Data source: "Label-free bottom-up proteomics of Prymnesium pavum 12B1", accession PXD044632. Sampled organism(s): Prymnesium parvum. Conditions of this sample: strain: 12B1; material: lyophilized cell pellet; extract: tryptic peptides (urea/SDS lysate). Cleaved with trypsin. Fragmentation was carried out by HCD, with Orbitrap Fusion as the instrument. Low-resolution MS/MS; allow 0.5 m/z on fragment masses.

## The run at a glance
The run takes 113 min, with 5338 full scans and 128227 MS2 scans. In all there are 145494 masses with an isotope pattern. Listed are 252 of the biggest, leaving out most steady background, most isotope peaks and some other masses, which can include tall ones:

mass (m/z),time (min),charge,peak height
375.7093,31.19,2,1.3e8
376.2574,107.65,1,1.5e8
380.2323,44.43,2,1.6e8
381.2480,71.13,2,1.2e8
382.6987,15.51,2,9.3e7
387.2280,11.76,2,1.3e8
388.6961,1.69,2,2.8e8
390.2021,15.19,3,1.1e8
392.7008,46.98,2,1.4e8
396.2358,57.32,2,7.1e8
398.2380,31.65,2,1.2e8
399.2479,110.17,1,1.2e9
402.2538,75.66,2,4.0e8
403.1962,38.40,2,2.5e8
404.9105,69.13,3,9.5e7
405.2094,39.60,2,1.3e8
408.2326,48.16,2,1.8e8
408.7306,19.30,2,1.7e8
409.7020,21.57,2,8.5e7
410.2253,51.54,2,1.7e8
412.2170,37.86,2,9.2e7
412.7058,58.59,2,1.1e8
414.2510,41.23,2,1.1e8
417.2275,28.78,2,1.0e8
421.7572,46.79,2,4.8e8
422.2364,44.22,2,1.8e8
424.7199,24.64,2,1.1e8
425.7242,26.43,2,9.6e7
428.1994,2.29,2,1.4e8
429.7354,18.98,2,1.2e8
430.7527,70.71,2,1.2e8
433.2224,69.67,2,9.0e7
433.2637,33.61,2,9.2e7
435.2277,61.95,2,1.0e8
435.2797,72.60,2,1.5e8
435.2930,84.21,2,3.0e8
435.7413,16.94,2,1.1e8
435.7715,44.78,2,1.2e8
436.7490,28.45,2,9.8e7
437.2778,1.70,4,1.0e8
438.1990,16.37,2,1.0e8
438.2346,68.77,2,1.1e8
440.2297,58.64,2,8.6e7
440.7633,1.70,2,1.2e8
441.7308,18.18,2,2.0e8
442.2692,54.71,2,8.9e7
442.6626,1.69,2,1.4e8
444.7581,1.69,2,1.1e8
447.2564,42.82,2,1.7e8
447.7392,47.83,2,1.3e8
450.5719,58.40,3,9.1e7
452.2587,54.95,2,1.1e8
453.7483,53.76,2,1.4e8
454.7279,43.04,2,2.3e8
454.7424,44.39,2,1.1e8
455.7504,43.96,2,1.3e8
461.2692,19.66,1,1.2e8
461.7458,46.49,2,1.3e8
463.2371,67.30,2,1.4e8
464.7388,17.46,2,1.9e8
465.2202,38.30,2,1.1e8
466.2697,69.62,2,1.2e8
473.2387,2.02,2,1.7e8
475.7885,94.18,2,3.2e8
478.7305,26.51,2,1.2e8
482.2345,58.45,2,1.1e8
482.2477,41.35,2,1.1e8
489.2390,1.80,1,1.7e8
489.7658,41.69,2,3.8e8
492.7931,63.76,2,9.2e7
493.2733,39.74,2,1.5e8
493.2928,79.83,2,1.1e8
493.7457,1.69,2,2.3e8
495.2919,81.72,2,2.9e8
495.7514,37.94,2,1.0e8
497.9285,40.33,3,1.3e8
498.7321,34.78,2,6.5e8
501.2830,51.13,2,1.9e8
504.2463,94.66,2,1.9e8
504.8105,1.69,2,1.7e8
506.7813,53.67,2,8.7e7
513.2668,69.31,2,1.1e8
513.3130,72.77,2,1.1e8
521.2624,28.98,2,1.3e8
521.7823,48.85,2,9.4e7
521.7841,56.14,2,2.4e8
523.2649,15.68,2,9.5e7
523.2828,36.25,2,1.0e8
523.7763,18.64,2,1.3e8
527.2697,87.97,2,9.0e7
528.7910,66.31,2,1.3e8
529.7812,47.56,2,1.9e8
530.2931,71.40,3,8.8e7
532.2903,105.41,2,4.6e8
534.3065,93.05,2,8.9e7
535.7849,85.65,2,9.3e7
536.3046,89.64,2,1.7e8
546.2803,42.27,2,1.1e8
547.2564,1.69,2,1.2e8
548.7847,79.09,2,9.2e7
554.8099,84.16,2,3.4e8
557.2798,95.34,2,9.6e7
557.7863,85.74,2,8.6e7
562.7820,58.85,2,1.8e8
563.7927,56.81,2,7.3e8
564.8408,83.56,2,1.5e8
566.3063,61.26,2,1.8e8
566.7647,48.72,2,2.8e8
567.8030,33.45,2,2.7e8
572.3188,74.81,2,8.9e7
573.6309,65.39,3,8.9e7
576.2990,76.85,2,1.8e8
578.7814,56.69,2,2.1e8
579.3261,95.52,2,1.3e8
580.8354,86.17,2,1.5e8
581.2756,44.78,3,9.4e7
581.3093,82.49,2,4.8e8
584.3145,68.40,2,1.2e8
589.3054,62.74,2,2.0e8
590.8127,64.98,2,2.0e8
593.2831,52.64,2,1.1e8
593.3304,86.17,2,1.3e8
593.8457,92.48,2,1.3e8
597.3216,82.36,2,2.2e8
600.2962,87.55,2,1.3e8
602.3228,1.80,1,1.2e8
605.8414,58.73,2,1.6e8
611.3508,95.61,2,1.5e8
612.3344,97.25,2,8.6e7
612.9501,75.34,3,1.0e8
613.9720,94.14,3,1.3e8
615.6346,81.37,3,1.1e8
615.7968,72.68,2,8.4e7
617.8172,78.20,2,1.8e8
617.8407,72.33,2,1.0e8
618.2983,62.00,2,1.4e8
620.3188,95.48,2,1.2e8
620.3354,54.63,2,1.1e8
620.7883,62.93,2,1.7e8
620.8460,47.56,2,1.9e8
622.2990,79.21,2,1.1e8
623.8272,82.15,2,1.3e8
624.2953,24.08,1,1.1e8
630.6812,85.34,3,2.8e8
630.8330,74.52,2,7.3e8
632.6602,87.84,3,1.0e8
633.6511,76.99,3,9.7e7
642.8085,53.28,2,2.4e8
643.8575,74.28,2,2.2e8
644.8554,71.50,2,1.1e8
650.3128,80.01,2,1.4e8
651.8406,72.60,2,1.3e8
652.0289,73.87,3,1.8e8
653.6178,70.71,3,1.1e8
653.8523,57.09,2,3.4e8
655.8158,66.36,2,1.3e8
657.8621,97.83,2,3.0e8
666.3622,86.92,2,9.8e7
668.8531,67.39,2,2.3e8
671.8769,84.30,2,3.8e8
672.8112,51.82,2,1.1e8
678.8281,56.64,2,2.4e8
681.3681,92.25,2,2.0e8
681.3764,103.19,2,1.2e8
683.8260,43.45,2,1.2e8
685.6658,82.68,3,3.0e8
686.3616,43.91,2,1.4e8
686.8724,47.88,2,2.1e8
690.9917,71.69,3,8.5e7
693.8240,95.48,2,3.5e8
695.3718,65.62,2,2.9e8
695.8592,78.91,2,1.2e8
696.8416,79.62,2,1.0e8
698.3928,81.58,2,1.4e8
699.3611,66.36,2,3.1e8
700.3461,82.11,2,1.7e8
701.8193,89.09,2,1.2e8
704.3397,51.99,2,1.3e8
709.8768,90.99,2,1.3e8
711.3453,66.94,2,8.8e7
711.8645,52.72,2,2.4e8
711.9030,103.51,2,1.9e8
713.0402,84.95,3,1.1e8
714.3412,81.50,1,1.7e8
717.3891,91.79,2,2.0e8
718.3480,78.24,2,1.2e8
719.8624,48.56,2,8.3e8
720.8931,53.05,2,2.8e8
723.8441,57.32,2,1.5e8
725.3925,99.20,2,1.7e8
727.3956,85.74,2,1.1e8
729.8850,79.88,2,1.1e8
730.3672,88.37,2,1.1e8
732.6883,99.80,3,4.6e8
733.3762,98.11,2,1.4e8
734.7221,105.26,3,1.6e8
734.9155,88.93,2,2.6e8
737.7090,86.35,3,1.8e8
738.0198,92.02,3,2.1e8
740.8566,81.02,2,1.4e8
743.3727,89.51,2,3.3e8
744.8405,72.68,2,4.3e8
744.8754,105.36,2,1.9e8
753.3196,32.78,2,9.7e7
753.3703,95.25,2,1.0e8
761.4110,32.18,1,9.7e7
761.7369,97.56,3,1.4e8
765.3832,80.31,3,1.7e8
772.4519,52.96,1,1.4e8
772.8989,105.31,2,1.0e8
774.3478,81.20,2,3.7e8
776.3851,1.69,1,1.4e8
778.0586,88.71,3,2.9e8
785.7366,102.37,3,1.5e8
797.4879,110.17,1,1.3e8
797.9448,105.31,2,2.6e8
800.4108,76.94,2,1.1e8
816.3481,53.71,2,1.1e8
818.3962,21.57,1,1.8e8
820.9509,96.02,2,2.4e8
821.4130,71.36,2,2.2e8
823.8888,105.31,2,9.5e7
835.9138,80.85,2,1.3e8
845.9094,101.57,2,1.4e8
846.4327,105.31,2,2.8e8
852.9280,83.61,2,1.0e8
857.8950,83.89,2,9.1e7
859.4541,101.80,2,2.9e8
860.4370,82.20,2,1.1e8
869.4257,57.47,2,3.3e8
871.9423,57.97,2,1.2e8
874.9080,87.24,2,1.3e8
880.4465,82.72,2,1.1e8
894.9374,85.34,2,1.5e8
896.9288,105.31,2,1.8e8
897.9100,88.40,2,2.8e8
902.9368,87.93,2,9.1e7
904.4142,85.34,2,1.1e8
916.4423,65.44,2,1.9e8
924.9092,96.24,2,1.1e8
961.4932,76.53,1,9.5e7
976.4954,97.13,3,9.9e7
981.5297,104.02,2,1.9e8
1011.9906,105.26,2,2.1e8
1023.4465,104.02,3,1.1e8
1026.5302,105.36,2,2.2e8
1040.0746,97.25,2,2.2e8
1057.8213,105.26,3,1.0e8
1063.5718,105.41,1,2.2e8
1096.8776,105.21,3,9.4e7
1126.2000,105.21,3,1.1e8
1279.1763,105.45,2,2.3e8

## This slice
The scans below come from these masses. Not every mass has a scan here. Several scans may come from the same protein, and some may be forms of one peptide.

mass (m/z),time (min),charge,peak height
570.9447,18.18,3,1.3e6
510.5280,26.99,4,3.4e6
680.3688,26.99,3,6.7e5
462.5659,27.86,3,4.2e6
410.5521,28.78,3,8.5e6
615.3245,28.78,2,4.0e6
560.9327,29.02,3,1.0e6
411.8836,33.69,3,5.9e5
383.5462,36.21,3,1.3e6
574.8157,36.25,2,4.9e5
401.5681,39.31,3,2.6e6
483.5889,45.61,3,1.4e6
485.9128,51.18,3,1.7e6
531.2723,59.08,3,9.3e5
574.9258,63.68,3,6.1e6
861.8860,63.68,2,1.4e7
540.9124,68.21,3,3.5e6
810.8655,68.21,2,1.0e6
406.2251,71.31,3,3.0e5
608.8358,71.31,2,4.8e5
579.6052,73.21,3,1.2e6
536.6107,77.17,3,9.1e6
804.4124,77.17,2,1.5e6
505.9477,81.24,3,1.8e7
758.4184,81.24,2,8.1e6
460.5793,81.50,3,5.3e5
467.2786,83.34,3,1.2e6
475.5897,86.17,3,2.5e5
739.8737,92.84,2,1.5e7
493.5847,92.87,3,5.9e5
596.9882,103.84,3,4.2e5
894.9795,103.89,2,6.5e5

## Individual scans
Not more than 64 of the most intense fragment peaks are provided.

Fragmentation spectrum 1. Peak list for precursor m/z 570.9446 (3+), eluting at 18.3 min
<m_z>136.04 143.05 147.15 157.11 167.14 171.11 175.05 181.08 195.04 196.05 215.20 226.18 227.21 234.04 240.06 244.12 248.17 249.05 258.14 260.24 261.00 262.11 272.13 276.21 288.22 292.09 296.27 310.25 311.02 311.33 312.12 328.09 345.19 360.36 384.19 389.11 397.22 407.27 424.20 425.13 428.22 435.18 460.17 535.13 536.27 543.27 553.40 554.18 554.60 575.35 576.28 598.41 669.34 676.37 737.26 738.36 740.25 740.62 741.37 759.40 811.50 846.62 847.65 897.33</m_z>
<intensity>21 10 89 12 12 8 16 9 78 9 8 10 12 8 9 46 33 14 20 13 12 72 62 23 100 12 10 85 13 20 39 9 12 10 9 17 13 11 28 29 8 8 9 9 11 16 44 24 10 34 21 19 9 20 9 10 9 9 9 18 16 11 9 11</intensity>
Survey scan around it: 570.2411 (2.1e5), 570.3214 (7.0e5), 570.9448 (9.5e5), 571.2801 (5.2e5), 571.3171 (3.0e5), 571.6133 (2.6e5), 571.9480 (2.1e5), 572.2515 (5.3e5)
Best candidate: HGPGGESDKGLTPTETK (confidence 0.99)
From: Alpha-galactosidase (AB1Y20_018507, A0AB34JQ36)
Matched peaks: 147.15 -> y1, 167.14 -> a2, 195.04 -> b2, 248.17 -> y2, 288.22 -> y5(2+), 292.09 -> b3, 312.12 -> b7(2+), 424.20 -> b9-H2O(2+) or y8(2+), 575.35 -> y5, 676.37 -> y6, 737.26 -> b8

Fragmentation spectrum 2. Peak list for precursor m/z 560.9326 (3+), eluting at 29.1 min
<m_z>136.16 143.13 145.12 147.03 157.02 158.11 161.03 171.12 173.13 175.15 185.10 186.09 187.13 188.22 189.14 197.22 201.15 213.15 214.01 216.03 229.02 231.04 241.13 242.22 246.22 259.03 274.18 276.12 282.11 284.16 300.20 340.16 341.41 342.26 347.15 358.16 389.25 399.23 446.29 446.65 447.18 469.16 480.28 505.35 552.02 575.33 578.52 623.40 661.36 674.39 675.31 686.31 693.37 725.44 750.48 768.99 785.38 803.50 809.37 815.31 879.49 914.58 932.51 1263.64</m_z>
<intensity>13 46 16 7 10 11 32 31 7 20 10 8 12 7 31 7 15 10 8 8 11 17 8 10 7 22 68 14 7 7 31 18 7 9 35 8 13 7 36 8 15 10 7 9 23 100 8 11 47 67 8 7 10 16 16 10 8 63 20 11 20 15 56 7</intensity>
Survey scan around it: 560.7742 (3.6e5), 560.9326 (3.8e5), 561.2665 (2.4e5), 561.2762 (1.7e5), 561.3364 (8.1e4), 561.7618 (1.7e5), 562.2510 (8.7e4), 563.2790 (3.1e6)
Best candidate: GSSQGRPTTGEAYDVR (confidence 0.99)
From: Inositol 1,4,5-trisphosphate receptor (AB1Y20_010572, A0AB34IS99)
Matched peaks: 136.16 -> immonium Y, 145.12 -> b2, 157.02 -> y1-H2O, 158.11 -> y1-NH3, 175.15 -> y1, 274.18 -> y2, 389.25 -> y3, 399.23 -> b5-H2O, 446.65 -> y8-H2O(2+), 623.40 -> y5, 661.36 -> y12(2+), 725.44 -> y13(2+), 768.99 -> y14(2+), 803.50 -> y15-H2O(2+), 809.37 -> y7

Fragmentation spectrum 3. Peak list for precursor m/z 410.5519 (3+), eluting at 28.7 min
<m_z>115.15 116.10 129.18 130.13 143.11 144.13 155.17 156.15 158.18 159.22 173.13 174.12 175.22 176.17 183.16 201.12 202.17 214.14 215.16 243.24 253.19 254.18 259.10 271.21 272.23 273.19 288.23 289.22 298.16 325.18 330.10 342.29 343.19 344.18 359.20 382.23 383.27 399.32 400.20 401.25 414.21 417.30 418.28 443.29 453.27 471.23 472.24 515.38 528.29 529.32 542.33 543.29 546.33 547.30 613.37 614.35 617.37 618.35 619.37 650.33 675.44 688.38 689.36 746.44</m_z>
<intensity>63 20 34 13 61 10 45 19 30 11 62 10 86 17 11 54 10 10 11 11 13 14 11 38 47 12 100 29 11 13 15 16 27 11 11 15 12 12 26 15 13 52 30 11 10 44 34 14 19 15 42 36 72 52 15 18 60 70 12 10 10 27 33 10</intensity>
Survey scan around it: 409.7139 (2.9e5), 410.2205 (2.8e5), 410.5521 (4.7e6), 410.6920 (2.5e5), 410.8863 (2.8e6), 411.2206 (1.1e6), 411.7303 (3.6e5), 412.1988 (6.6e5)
Best candidate: KAAEAAAAEELR (confidence 0.99)
From: Centrosomal protein of 162 kDa (AB1Y20_020749, A0AB34JYA7)
Matched peaks: 158.18 -> y1-NH3, 175.22 -> y1, 183.16 -> b2-NH3, 243.24 -> a3, 253.19 -> b3-H2O, 254.18 -> b3-NH3, 271.21 -> b3, 288.23 -> y2, 382.23 -> b4-H2O, 417.30 -> y3, 443.29 -> a5, 453.27 -> b5-H2O, 471.23 -> b5, 528.29 -> b11(2+) or y4-H2O, 542.33 -> b6, 546.33 -> y4, 613.37 -> b7, 617.37 -> y5, 688.38 -> y6

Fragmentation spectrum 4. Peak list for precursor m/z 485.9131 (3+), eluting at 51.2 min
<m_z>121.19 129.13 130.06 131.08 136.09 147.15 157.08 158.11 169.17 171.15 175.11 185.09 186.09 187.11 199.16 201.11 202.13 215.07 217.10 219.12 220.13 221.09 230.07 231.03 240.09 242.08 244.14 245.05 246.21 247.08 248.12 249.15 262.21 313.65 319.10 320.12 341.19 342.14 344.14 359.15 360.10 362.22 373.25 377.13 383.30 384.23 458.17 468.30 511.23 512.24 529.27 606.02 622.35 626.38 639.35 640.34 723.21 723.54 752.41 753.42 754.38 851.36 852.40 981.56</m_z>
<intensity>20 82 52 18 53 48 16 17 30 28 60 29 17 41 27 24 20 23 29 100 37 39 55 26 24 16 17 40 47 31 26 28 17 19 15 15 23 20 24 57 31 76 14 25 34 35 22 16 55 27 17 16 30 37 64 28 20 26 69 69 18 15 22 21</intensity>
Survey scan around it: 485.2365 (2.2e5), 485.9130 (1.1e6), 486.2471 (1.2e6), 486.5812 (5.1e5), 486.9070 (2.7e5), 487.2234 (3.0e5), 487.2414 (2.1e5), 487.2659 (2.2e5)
Best candidate: VFNDEVLQQHAR (confidence 0.99)
From: Uncharacterized protein (AB1Y20_012243, A0AB34IP83)
Matched peaks: 157.08 -> y1-H2O, 158.11 -> y1-NH3, 175.11 -> y1, 219.12 -> a2, 246.21 -> y2, 383.30 -> y3, 458.17 -> b4-H2O, 511.23 -> y4, 606.02 -> b10(2+), 639.35 -> y5, 640.34 -> y5 13C, 752.41 -> y6, 851.36 -> y7

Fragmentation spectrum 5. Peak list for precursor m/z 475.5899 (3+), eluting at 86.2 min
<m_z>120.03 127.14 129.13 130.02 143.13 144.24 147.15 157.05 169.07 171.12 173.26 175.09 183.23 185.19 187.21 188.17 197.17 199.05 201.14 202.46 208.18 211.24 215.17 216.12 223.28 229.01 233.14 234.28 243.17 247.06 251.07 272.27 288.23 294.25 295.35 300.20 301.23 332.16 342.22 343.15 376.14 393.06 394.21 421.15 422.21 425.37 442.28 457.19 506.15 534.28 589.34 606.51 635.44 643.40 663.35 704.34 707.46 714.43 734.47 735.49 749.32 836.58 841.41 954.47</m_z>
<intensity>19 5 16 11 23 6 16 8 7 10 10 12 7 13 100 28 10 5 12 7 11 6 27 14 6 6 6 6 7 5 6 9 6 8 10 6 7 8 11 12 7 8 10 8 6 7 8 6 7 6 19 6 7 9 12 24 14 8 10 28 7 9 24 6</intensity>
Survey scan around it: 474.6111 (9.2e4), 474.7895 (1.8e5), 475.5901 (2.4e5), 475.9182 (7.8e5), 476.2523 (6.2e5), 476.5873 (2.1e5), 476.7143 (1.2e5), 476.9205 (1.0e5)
Best candidate: AAQSLLHDFGLPR (confidence 0.99)
From: Spermatogenesis-associated protein 4 (AB1Y20_013599, A0AB34II94)
Matched peaks: 120.03 -> immonium F, 143.13 -> b2, 157.05 -> y1-H2O, 175.09 -> y1, 243.17 -> a3, 272.27 -> y2, 295.35 -> y5(2+), 421.15 -> y7(2+), 442.28 -> y4, 534.28 -> y9(2+), 589.34 -> y5, 704.34 -> y6, 841.41 -> y7, 954.47 -> y8

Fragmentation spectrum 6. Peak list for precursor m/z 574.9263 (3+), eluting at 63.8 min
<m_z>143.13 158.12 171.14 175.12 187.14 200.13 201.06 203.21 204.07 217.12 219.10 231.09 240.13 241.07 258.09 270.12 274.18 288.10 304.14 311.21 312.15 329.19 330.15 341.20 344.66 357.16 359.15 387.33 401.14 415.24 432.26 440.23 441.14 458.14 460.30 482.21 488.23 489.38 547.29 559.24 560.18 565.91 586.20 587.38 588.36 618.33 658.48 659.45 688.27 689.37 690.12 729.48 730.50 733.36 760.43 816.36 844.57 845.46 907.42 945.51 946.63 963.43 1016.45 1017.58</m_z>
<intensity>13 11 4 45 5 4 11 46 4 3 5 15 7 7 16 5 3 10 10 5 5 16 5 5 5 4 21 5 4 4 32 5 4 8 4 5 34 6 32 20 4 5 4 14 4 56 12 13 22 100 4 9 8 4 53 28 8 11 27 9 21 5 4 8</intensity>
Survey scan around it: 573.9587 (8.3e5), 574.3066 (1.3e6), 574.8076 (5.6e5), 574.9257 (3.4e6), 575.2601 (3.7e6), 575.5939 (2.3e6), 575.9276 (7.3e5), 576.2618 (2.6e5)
Best candidate: MVQEAEQFAAADQER (confidence 0.99)
From: Uncharacterized protein (AB1Y20_008912, A0AB34K312)
Matched peaks: 158.12 -> y1-NH3, 175.12 -> y1, 203.21 -> a2, 231.09 -> b2, 274.18 -> y4(2+), 304.14 -> y2, 341.20 -> b3-H2O, 359.15 -> b3, 415.24 -> y3-NH3, 432.26 -> y3, 482.21 -> b8(2+), 488.23 -> b4, 489.38 -> b4 13C, 547.29 -> y4, 559.24 -> b5, 560.18 -> b5 13C, 618.33 -> y5, 688.27 -> b6, 689.37 -> y6, 760.43 -> y7, 816.36 -> b7, 907.42 -> y8, 945.51 -> b8-H2O, 963.43 -> b8, 1016.45 -> b9-H2O

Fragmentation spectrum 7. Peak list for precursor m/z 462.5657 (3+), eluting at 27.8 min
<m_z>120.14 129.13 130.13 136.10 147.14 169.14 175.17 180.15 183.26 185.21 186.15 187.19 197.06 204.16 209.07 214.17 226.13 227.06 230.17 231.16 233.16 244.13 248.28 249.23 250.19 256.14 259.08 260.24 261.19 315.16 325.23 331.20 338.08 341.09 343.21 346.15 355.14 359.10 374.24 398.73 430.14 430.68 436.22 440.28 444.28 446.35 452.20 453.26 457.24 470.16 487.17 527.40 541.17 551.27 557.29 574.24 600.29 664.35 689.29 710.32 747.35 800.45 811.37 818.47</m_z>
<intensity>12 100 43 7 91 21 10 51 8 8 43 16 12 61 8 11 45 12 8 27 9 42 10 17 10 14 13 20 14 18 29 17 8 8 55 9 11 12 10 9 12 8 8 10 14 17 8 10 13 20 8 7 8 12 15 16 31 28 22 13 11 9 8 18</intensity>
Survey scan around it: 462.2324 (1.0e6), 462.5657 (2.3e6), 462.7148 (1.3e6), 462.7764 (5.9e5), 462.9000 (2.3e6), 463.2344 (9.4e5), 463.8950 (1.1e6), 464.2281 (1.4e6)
Best candidate: DKVPQEDQDAIK (confidence 0.99)
From: Uncharacterized protein (AB1Y20_008912, A0AB34K312)
Matched peaks: 129.13 -> y1-H2O, 147.14 -> y1, 226.13 -> b2-H2O, 244.13 -> b2, 260.24 -> y2, 325.23 -> b3-H2O, 331.20 -> y3, 343.21 -> b3, 440.28 -> b4, 446.35 -> y4, 551.27 -> b5-NH3, 557.29 -> y5-NH3, 574.24 -> y5, 689.29 -> y6, 818.47 -> y7

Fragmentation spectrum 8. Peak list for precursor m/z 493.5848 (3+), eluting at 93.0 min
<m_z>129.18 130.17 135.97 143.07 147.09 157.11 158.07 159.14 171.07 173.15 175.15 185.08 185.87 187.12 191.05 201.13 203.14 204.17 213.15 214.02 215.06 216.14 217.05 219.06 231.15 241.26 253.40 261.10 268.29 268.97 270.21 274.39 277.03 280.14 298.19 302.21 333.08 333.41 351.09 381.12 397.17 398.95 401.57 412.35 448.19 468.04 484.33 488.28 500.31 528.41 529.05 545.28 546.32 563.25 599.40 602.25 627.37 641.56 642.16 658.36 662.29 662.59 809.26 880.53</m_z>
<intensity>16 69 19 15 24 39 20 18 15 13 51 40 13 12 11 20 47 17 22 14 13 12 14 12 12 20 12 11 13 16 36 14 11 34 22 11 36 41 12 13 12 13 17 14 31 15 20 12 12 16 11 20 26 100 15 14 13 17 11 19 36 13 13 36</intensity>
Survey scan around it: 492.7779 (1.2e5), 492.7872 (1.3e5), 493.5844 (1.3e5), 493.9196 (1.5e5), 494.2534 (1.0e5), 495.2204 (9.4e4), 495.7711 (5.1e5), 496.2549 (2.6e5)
Best candidate: TTPSIVAFVDDGTR (confidence 0.99)
From: Uncharacterized protein (AB1Y20_008912, A0AB34K312)
Matched peaks: 157.11 -> y1-H2O, 175.15 -> y1, 185.08 -> b2-H2O, 203.14 -> b2, 333.08 -> y3, 448.19 -> y4, 500.31 -> b5, 545.28 -> y5-H2O, 563.25 -> y5, 599.40 -> b6, 602.25 -> b12(2+), 662.29 -> y6, 880.53 -> y8

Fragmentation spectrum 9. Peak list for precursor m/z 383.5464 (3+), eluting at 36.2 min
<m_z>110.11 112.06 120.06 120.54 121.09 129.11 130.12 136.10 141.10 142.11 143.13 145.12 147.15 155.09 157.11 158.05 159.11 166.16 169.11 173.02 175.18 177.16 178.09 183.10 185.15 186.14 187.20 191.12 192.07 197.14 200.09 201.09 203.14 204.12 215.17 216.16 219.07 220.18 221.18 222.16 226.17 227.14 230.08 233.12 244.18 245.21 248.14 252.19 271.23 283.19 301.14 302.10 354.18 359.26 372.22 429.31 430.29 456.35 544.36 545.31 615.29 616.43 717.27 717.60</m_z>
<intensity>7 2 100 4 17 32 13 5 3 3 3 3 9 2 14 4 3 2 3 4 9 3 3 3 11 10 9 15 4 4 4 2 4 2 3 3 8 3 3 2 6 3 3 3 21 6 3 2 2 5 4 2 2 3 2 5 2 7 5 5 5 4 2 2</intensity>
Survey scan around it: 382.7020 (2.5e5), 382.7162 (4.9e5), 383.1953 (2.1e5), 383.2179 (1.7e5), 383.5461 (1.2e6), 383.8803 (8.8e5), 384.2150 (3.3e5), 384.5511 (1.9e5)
Best candidate: FALTTADGKPK (confidence 0.99)
From: Carbohydrate kinase PfkB domain-containing protein (AB1Y20_022860, A0AB34JC80)
Matched peaks: 120.06 -> immonium F, 129.11 -> y1-H2O, 147.15 -> y1, 191.12 -> a2, 219.07 -> b2, 226.17 -> y2-H2O, 244.18 -> y2, 372.22 -> y3, 429.31 -> y4, 544.36 -> y5, 615.29 -> y6

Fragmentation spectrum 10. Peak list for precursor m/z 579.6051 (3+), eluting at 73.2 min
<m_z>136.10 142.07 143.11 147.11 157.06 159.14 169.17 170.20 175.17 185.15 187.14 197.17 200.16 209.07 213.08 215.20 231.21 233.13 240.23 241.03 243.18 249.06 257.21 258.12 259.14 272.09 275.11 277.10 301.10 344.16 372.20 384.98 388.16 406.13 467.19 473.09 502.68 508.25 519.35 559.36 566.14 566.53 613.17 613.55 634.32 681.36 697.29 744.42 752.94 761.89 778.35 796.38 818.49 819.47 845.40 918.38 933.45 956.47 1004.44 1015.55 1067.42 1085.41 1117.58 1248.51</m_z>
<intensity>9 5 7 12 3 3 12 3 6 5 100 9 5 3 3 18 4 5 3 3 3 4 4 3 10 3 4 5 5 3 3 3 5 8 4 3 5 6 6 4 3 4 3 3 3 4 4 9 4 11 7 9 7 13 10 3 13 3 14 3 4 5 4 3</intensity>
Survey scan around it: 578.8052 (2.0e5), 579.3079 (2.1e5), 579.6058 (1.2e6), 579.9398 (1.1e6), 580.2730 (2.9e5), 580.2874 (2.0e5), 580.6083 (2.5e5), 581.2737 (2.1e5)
Best candidate: TLEEFIAHDDQYQK (confidence 0.99)
From: Inositol 1,4,5-trisphosphate receptor (AB1Y20_010572, A0AB34IS99)
Matched peaks: 136.10 -> immonium Y, 147.11 -> y1, 187.14 -> a2, 197.17 -> b2-H2O, 215.20 -> b2, 257.21 -> y2-H2O, 275.11 -> y2, 344.16 -> b3, 467.19 -> y7(2+), 559.36 -> y9(2+), 681.36 -> y5, 697.29 -> y11(2+), 761.89 -> y12(2+), 778.35 -> y6-H2O, 796.38 -> y6, 818.49 -> y13(2+), 933.45 -> y7, 1004.44 -> y8, 1117.58 -> y9

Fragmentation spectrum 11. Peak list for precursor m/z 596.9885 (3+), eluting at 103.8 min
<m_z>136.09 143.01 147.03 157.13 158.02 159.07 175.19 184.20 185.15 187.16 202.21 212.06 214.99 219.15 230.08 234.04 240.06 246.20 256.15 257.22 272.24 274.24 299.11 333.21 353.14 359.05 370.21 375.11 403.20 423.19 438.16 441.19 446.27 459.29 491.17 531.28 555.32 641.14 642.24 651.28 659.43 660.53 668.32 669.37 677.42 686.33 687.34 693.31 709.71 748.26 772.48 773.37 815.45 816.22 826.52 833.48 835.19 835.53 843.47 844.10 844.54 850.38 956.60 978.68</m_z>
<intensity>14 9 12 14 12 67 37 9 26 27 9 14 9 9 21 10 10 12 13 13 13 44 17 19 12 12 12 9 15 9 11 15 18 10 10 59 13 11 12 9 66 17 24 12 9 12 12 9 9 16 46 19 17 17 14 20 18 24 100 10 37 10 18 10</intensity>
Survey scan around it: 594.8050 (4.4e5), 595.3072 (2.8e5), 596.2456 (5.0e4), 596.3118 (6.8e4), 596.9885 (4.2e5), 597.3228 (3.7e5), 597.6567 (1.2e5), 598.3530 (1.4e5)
Best candidate: AGTSAALNFLALQQEVR (confidence 0.99)
From: UDP-glucose:glycoprotein glucosyltransferase (AB1Y20_009863, A0AB34K764)
Matched peaks: 157.13 -> y1-H2O, 159.07 -> b4(2+), 175.19 -> y1, 202.21 -> a3 or y3(2+), 230.08 -> b3, 257.22 -> y2-NH3, 274.24 -> y2, 370.21 -> b5-H2O, 403.20 -> y3, 459.29 -> b6, 531.28 -> y4, 659.43 -> y5, 660.53 -> y5 13C, 686.33 -> b8, 772.48 -> y6, 773.37 -> y6 13C, 815.45 -> b9-H2O, 826.52 -> y7-NH3, 833.48 -> b9, 843.47 -> y7, 956.60 -> y8

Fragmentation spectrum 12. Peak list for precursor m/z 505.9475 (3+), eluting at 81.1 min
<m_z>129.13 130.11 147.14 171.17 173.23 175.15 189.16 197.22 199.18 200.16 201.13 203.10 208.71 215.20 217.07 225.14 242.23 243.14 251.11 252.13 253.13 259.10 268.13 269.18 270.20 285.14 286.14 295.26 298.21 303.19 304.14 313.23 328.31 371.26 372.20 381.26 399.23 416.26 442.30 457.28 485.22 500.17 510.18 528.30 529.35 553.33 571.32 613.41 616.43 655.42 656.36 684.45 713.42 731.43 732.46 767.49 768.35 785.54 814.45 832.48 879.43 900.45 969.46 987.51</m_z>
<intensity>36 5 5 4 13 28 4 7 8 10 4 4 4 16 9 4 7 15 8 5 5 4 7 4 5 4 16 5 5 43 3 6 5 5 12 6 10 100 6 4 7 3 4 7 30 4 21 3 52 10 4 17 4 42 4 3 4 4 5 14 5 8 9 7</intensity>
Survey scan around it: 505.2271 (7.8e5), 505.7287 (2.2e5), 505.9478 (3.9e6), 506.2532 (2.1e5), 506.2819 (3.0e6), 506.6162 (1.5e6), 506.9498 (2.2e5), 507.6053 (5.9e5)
Best candidate: AKLEELTDSLIQR (confidence 0.99)
From: Uncharacterized protein (AB1Y20_008912, A0AB34K312)
Matched peaks: 175.15 -> y1, 200.16 -> b2, 286.14 -> y2-NH3 or b5(2+), 295.26 -> b3-H2O, 303.19 -> y2, 313.23 -> b3, 399.23 -> y3-NH3, 416.26 -> y3, 442.30 -> b4, 529.35 -> y4, 553.33 -> b5-H2O, 571.32 -> b5, 616.43 -> y5, 684.45 -> b6, 713.42 -> y6-H2O, 731.43 -> y6, 732.46 -> y6 13C, 767.49 -> b7-H2O, 785.54 -> b7, 814.45 -> y7-H2O, 832.48 -> y7, 900.45 -> b8, 969.46 -> b9-H2O, 987.51 -> b9

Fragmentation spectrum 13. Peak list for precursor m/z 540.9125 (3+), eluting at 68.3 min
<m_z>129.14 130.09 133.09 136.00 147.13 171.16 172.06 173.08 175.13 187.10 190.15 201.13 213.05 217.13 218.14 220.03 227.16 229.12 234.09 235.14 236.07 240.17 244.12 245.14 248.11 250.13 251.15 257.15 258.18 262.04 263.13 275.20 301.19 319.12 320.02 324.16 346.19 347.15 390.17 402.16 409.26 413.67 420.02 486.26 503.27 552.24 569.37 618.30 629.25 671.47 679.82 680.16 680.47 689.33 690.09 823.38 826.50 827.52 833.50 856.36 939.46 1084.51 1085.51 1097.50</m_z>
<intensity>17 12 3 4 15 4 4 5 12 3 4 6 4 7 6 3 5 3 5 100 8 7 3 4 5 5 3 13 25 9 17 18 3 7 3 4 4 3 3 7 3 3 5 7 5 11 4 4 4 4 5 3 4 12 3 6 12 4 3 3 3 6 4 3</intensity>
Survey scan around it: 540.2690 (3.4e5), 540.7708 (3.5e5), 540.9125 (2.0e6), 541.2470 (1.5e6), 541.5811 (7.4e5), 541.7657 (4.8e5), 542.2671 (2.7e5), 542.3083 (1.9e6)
Best candidate: DFTC(cam)SAIHADLDQK (confidence 0.99)
From: RNA helicase (AB1Y20_002675, A0AB34JBV0)
Matched peaks: 129.14 -> y1-H2O, 147.13 -> y1, 235.14 -> a2, 245.14 -> b2-H2O, 257.15 -> y2-H2O, 258.18 -> y2-NH3, 263.13 -> b2, 275.20 -> y2, 346.19 -> b3-H2O, 390.17 -> y3, 486.26 -> y4-NH3, 503.27 -> y4, 618.30 -> y5, 679.82 -> y12(2+), 689.33 -> y6, 826.50 -> y7, 827.52 -> y7 13C, 939.46 -> y8, 1097.50 -> y10

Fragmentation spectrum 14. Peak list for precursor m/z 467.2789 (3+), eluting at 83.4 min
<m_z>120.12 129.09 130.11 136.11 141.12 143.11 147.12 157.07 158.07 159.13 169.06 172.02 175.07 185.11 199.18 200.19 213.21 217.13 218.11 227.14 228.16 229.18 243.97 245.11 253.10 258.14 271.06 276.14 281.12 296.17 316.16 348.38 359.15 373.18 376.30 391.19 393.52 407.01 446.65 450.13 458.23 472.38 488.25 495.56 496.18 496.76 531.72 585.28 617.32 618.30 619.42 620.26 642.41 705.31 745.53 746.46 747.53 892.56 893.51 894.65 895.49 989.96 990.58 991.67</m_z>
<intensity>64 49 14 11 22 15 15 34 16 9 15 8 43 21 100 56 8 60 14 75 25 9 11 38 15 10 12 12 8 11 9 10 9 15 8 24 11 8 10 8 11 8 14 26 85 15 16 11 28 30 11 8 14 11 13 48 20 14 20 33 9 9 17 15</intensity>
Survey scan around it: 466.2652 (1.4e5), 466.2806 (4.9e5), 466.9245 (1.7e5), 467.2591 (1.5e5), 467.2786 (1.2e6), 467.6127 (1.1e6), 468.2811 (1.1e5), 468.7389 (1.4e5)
Best candidate: LLLAPFKEEALR (confidence 0.99)
From: Uncharacterized protein (AB1Y20_012243, A0AB34IP83)
Matched peaks: 120.12 -> immonium F, 157.07 -> y1-H2O, 175.07 -> y1, 199.18 -> a2, 227.14 -> b2, 359.15 -> y3, 373.18 -> y6(2+), 446.65 -> y7(2+), 488.25 -> y4, 495.56 -> y8(2+), 617.32 -> y5, 745.53 -> y6, 892.56 -> y7

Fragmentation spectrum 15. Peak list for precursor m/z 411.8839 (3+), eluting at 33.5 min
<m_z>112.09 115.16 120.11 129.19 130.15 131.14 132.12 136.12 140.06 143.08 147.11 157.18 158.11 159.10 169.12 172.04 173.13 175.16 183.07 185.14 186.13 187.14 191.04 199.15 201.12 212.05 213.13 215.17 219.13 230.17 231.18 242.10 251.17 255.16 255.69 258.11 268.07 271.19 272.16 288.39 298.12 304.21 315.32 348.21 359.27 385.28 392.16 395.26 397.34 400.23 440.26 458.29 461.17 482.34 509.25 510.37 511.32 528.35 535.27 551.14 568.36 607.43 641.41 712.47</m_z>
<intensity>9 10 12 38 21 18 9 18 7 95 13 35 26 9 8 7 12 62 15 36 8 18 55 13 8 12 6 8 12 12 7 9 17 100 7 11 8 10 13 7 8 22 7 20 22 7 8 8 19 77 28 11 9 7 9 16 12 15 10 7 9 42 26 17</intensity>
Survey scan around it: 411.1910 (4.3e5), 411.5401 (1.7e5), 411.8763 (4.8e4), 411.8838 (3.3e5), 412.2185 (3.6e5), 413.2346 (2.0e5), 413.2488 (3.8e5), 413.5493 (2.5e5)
Best candidate: not identified

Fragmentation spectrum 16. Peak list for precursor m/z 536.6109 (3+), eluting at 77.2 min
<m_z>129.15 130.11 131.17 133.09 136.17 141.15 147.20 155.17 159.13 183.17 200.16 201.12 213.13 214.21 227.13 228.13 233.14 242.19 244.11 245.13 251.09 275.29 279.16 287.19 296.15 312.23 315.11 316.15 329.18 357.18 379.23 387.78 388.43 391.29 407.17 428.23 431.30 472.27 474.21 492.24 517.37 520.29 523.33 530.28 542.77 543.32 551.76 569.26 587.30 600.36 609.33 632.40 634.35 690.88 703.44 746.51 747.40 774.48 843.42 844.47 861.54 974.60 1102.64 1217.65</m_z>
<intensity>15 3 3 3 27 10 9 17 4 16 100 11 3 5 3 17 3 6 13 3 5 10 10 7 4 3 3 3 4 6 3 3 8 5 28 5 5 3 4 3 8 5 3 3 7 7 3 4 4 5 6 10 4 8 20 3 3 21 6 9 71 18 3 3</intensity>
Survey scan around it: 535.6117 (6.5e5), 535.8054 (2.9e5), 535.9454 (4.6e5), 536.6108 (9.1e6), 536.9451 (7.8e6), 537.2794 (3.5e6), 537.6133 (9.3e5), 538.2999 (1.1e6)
Best candidate: NIYDQISAADELKK (confidence 0.99)
From: Centrosomal protein of 162 kDa (AB1Y20_020749, A0AB34JYA7)
Matched peaks: 129.15 -> y1-H2O, 136.17 -> immonium Y, 147.20 -> y1, 200.16 -> a2, 228.13 -> b2, 275.29 -> y2, 387.78 -> y7(2+), 388.43 -> y3, 391.29 -> b3, 431.30 -> y8(2+), 517.37 -> y4, 551.76 -> y10(2+), 600.36 -> y11-H2O(2+), 609.33 -> y11(2+), 632.40 -> y5, 634.35 -> b5, 690.88 -> y12(2+), 703.44 -> y6, 774.48 -> y7, 844.47 -> y8-NH3, 861.54 -> y8, 974.60 -> y9, 1102.64 -> y10, 1217.65 -> y11

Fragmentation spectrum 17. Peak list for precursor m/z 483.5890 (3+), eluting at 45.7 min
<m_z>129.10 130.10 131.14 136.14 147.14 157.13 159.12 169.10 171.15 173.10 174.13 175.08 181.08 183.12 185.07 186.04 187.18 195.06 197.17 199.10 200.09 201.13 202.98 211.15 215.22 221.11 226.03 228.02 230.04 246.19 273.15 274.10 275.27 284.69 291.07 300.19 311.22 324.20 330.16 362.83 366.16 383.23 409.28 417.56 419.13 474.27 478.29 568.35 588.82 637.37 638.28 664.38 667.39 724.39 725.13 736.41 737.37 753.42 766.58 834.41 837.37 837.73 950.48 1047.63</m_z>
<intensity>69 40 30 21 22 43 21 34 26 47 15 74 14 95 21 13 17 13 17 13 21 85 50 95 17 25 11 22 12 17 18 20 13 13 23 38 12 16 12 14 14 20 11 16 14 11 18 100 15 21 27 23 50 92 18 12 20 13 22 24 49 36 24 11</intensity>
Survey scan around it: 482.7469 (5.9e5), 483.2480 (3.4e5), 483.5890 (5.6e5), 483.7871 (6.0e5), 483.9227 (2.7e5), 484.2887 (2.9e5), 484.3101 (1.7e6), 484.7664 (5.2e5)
Best candidate: SDAQPLLGGAGVHAR (confidence 0.99)
From: Inositol 1,4,5-trisphosphate receptor (AB1Y20_010572, A0AB34IS99)
Matched peaks: 157.13 -> y1-H2O, 175.08 -> y1, 185.07 -> b2-H2O, 202.98 -> b2, 246.19 -> y2, 274.10 -> b3, 362.83 -> y8(2+), 366.16 -> y3-NH3, 383.23 -> y3, 419.13 -> y9(2+), 588.82 -> y12(2+), 638.28 -> b14(2+), 667.39 -> y7, 724.39 -> y8, 837.37 -> y9, 950.48 -> y10, 1047.63 -> y11

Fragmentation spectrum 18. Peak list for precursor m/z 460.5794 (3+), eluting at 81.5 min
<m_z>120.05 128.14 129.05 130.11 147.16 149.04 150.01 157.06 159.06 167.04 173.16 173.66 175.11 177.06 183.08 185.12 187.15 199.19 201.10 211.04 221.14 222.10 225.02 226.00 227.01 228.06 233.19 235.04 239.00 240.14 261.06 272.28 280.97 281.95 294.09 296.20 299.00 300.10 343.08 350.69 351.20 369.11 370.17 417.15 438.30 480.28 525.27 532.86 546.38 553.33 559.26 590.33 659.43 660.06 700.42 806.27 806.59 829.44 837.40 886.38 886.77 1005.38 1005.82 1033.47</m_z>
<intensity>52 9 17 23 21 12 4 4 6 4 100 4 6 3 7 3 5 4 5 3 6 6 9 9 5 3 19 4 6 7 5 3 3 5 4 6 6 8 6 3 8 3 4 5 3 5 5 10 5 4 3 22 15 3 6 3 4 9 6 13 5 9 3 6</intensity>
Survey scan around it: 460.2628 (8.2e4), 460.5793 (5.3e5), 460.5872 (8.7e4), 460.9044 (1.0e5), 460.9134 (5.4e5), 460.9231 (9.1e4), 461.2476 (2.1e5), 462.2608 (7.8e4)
Best candidate: SIDARPIFEGFK (confidence 0.99)
From: UDP-glucose:glycoprotein glucosyltransferase (AB1Y20_009863, A0AB34K764)
Matched peaks: 120.05 -> immonium F, 129.05 -> y1-H2O, 130.11 -> y1-NH3, 147.16 -> y1, 173.16 -> a2, 183.08 -> b2-H2O, 201.10 -> b2, 294.09 -> y2, 351.20 -> y3, 480.28 -> y4, 525.27 -> b5-H2O, 532.86 -> y9(2+), 590.33 -> y10(2+), 837.40 -> y7

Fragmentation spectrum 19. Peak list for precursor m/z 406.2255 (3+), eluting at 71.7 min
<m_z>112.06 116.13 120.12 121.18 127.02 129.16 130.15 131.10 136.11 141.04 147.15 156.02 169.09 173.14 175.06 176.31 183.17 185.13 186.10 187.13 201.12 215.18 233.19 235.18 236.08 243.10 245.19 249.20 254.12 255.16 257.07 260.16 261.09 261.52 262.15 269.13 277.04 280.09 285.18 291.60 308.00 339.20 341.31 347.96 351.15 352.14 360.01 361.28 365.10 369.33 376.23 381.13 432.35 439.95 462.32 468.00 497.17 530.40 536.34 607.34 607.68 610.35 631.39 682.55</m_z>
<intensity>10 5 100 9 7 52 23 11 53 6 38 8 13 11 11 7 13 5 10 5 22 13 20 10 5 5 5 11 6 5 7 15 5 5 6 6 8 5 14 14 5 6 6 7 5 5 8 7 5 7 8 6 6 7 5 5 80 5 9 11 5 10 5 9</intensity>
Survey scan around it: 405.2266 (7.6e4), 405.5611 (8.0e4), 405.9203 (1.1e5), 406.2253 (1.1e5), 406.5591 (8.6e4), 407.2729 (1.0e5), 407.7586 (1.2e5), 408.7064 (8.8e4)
Best candidate: GARPDIAEFIK (confidence 0.95)
From: Uncharacterized protein (AB1Y20_012243, A0AB34IP83)
Matched peaks: 120.12 -> immonium F, 129.16 -> b2 or y1-H2O, 147.15 -> y1, 249.20 -> b5(2+), 260.16 -> y2, 285.18 -> b3, 341.31 -> b7(2+), 497.17 -> b5, 536.34 -> y4, 607.34 -> y5, 610.35 -> b6

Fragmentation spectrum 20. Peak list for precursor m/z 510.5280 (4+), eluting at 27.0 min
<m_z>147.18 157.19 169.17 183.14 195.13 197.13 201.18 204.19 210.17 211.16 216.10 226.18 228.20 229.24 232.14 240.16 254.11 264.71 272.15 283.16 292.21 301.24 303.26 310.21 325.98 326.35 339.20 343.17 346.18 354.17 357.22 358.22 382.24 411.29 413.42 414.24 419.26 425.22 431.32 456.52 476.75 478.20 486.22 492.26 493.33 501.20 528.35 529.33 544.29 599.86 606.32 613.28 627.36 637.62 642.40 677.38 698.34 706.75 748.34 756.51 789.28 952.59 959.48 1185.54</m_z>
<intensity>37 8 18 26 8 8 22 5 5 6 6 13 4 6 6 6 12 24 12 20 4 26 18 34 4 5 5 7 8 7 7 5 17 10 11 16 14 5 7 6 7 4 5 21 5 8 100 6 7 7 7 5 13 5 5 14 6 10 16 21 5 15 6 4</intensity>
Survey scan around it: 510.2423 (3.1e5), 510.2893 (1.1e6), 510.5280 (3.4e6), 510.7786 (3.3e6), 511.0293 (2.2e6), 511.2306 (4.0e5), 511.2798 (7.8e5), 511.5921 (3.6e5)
Best candidate: KVEEKEESKPVEVPQGVK (confidence 0.99)
From: Centrosomal protein of 162 kDa (AB1Y20_020749, A0AB34JYA7)
Matched peaks: 147.18 -> y1, 210.17 -> b2-H2O, 211.16 -> b2-NH3, 229.24 -> y2-NH3, 264.71 -> y5(2+), 303.26 -> y3, 339.20 -> b3-H2O, 357.22 -> b3, 414.24 -> y4-NH3, 431.32 -> y4, 476.75 -> y9(2+), 486.22 -> b4, 528.35 -> y5, 529.33 -> y5 13C, 544.29 -> b9(2+), 627.36 -> y6, 642.40 -> b11(2+), 706.75 -> b12(2+), 756.51 -> y7, 952.59 -> y9, 959.48 -> b8

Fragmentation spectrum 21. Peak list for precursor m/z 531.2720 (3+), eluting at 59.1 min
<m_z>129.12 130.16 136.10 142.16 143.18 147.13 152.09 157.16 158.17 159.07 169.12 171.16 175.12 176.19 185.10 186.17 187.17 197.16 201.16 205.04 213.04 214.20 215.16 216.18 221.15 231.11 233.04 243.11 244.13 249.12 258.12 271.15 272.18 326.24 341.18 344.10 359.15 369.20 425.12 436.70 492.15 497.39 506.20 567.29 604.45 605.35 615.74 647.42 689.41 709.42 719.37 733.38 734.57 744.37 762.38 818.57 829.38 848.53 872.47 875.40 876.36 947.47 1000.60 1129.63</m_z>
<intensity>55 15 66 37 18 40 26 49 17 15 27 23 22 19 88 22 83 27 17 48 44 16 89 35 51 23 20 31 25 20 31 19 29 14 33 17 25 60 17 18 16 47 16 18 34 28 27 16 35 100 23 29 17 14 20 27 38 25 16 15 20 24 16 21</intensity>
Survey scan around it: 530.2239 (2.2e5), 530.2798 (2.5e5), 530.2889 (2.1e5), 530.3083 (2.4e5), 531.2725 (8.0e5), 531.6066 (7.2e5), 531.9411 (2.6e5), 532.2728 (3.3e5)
Best candidate: LTFTEQYPDKPPR (confidence 0.99)
From: UBC core domain-containing protein (AB1Y20_021076, A0AB34JJD6)
Matched peaks: 136.10 -> immonium Y, 157.16 -> y1-H2O, 175.12 -> y1, 185.10 -> y3(2+), 187.17 -> a2, 197.16 -> b2-H2O, 215.16 -> b2, 272.18 -> y2, 369.20 -> y3, 436.70 -> y7(2+), 497.39 -> y4, 615.74 -> y10(2+), 689.41 -> y11(2+), 709.42 -> y6 or b12(2+), 872.47 -> y7, 1000.60 -> y8, 1129.63 -> y9

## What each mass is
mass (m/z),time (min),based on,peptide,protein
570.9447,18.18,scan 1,HGPGGESDKGLTPTETK,Alpha-galactosidase (A0AB34JQ36)
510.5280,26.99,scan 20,KVEEKEESKPVEVPQGVK,Centrosomal protein of 162 kDa (A0AB34JYA7)
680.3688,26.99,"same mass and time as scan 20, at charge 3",KVEEKEESKPVEVPQGVK,Centrosomal protein of 162 kDa (A0AB34JYA7)
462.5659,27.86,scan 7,DKVPQEDQDAIK,Uncharacterized protein (A0AB34K312)
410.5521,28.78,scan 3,KAAEAAAAEELR,Centrosomal protein of 162 kDa (A0AB34JYA7)
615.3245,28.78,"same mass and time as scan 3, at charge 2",KAAEAAAAEELR,Centrosomal protein of 162 kDa (A0AB34JYA7)
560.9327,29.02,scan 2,GSSQGRPTTGEAYDVR,"Inositol 1,4,5-trisphosphate receptor (A0AB34IS99)"
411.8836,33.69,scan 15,unlabelled,-
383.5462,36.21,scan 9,FALTTADGKPK,Carbohydrate kinase PfkB domain-containing protein (A0AB34JC80)
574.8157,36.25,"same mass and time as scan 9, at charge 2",FALTTADGKPK,Carbohydrate kinase PfkB domain-containing protein (A0AB34JC80)
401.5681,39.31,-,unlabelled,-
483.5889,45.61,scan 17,SDAQPLLGGAGVHAR,"Inositol 1,4,5-trisphosphate receptor (A0AB34IS99)"
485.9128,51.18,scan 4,VFNDEVLQQHAR,Uncharacterized protein (A0AB34IP83)
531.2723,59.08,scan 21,LTFTEQYPDKPPR,UBC core domain-containing protein (A0AB34JJD6)
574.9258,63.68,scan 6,MVQEAEQFAAADQER,Uncharacterized protein (A0AB34K312)
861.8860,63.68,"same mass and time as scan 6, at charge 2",MVQEAEQFAAADQER,Uncharacterized protein (A0AB34K312)
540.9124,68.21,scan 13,DFTC(cam)SAIHADLDQK,RNA helicase (A0AB34JBV0)
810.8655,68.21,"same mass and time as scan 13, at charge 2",DFTC(cam)SAIHADLDQK,RNA helicase (A0AB34JBV0)
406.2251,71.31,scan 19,GARPDIAEFIK,Uncharacterized protein (A0AB34IP83)
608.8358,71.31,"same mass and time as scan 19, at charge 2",GARPDIAEFIK,Uncharacterized protein (A0AB34IP83)
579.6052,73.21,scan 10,TLEEFIAHDDQYQK,"Inositol 1,4,5-trisphosphate receptor (A0AB34IS99)"
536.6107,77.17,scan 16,NIYDQISAADELKK,Centrosomal protein of 162 kDa (A0AB34JYA7)
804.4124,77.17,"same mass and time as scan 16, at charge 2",NIYDQISAADELKK,Centrosomal protein of 162 kDa (A0AB34JYA7)
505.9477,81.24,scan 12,AKLEELTDSLIQR,Uncharacterized protein (A0AB34K312)
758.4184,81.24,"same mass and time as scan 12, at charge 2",AKLEELTDSLIQR,Uncharacterized protein (A0AB34K312)
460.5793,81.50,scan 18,SIDARPIFEGFK,UDP-glucose:glycoprotein glucosyltransferase (A0AB34K764)
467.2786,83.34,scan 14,LLLAPFKEEALR,Uncharacterized protein (A0AB34IP83)
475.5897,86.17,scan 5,AAQSLLHDFGLPR,Spermatogenesis-associated protein 4 (A0AB34II94)
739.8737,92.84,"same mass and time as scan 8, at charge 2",TTPSIVAFVDDGTR,Uncharacterized protein (A0AB34K312)
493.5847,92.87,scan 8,TTPSIVAFVDDGTR,Uncharacterized protein (A0AB34K312)
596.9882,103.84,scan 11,AGTSAALNFLALQQEVR,UDP-glucose:glycoprotein glucosyltransferase (A0AB34K764)
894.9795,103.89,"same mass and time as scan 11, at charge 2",AGTSAALNFLALQQEVR,UDP-glucose:glycoprotein glucosyltransferase (A0AB34K764)

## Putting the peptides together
- Scans 2, 10 and 17: 3 peptides of Inositol 1,4,5-trisphosphate receptor (AB1Y20_010572, A0AB34IS99). These scans cover residues 824-837, 982-996 and 1016-1031 of its 2751 residues.
- Scans 3, 16 and 20: 3 peptides of Centrosomal protein of 162 kDa (AB1Y20_020749, A0AB34JYA7). These scans cover residues 103-116, 333-350 and 475-486 of its 799 residues.
- Scans 4, 14 and 19: 3 peptides of Uncharacterized protein (AB1Y20_012243, A0AB34IP83). These scans cover residues 1095-1105, 2181-2192 and 2348-2359 of its 3778 residues.
- Scans 6, 7, 8 and 12: 4 peptides of Uncharacterized protein (AB1Y20_008912, A0AB34K312). These scans cover residues 73-86, 336-348, 548-562 and 588-599 of its 664 residues.
- Scans 11 and 18: 2 peptides of UDP-glucose:glycoprotein glucosyltransferase (AB1Y20_009863, A0AB34K764). These scans cover residues 612-628 and 660-671 of its 1636 residues.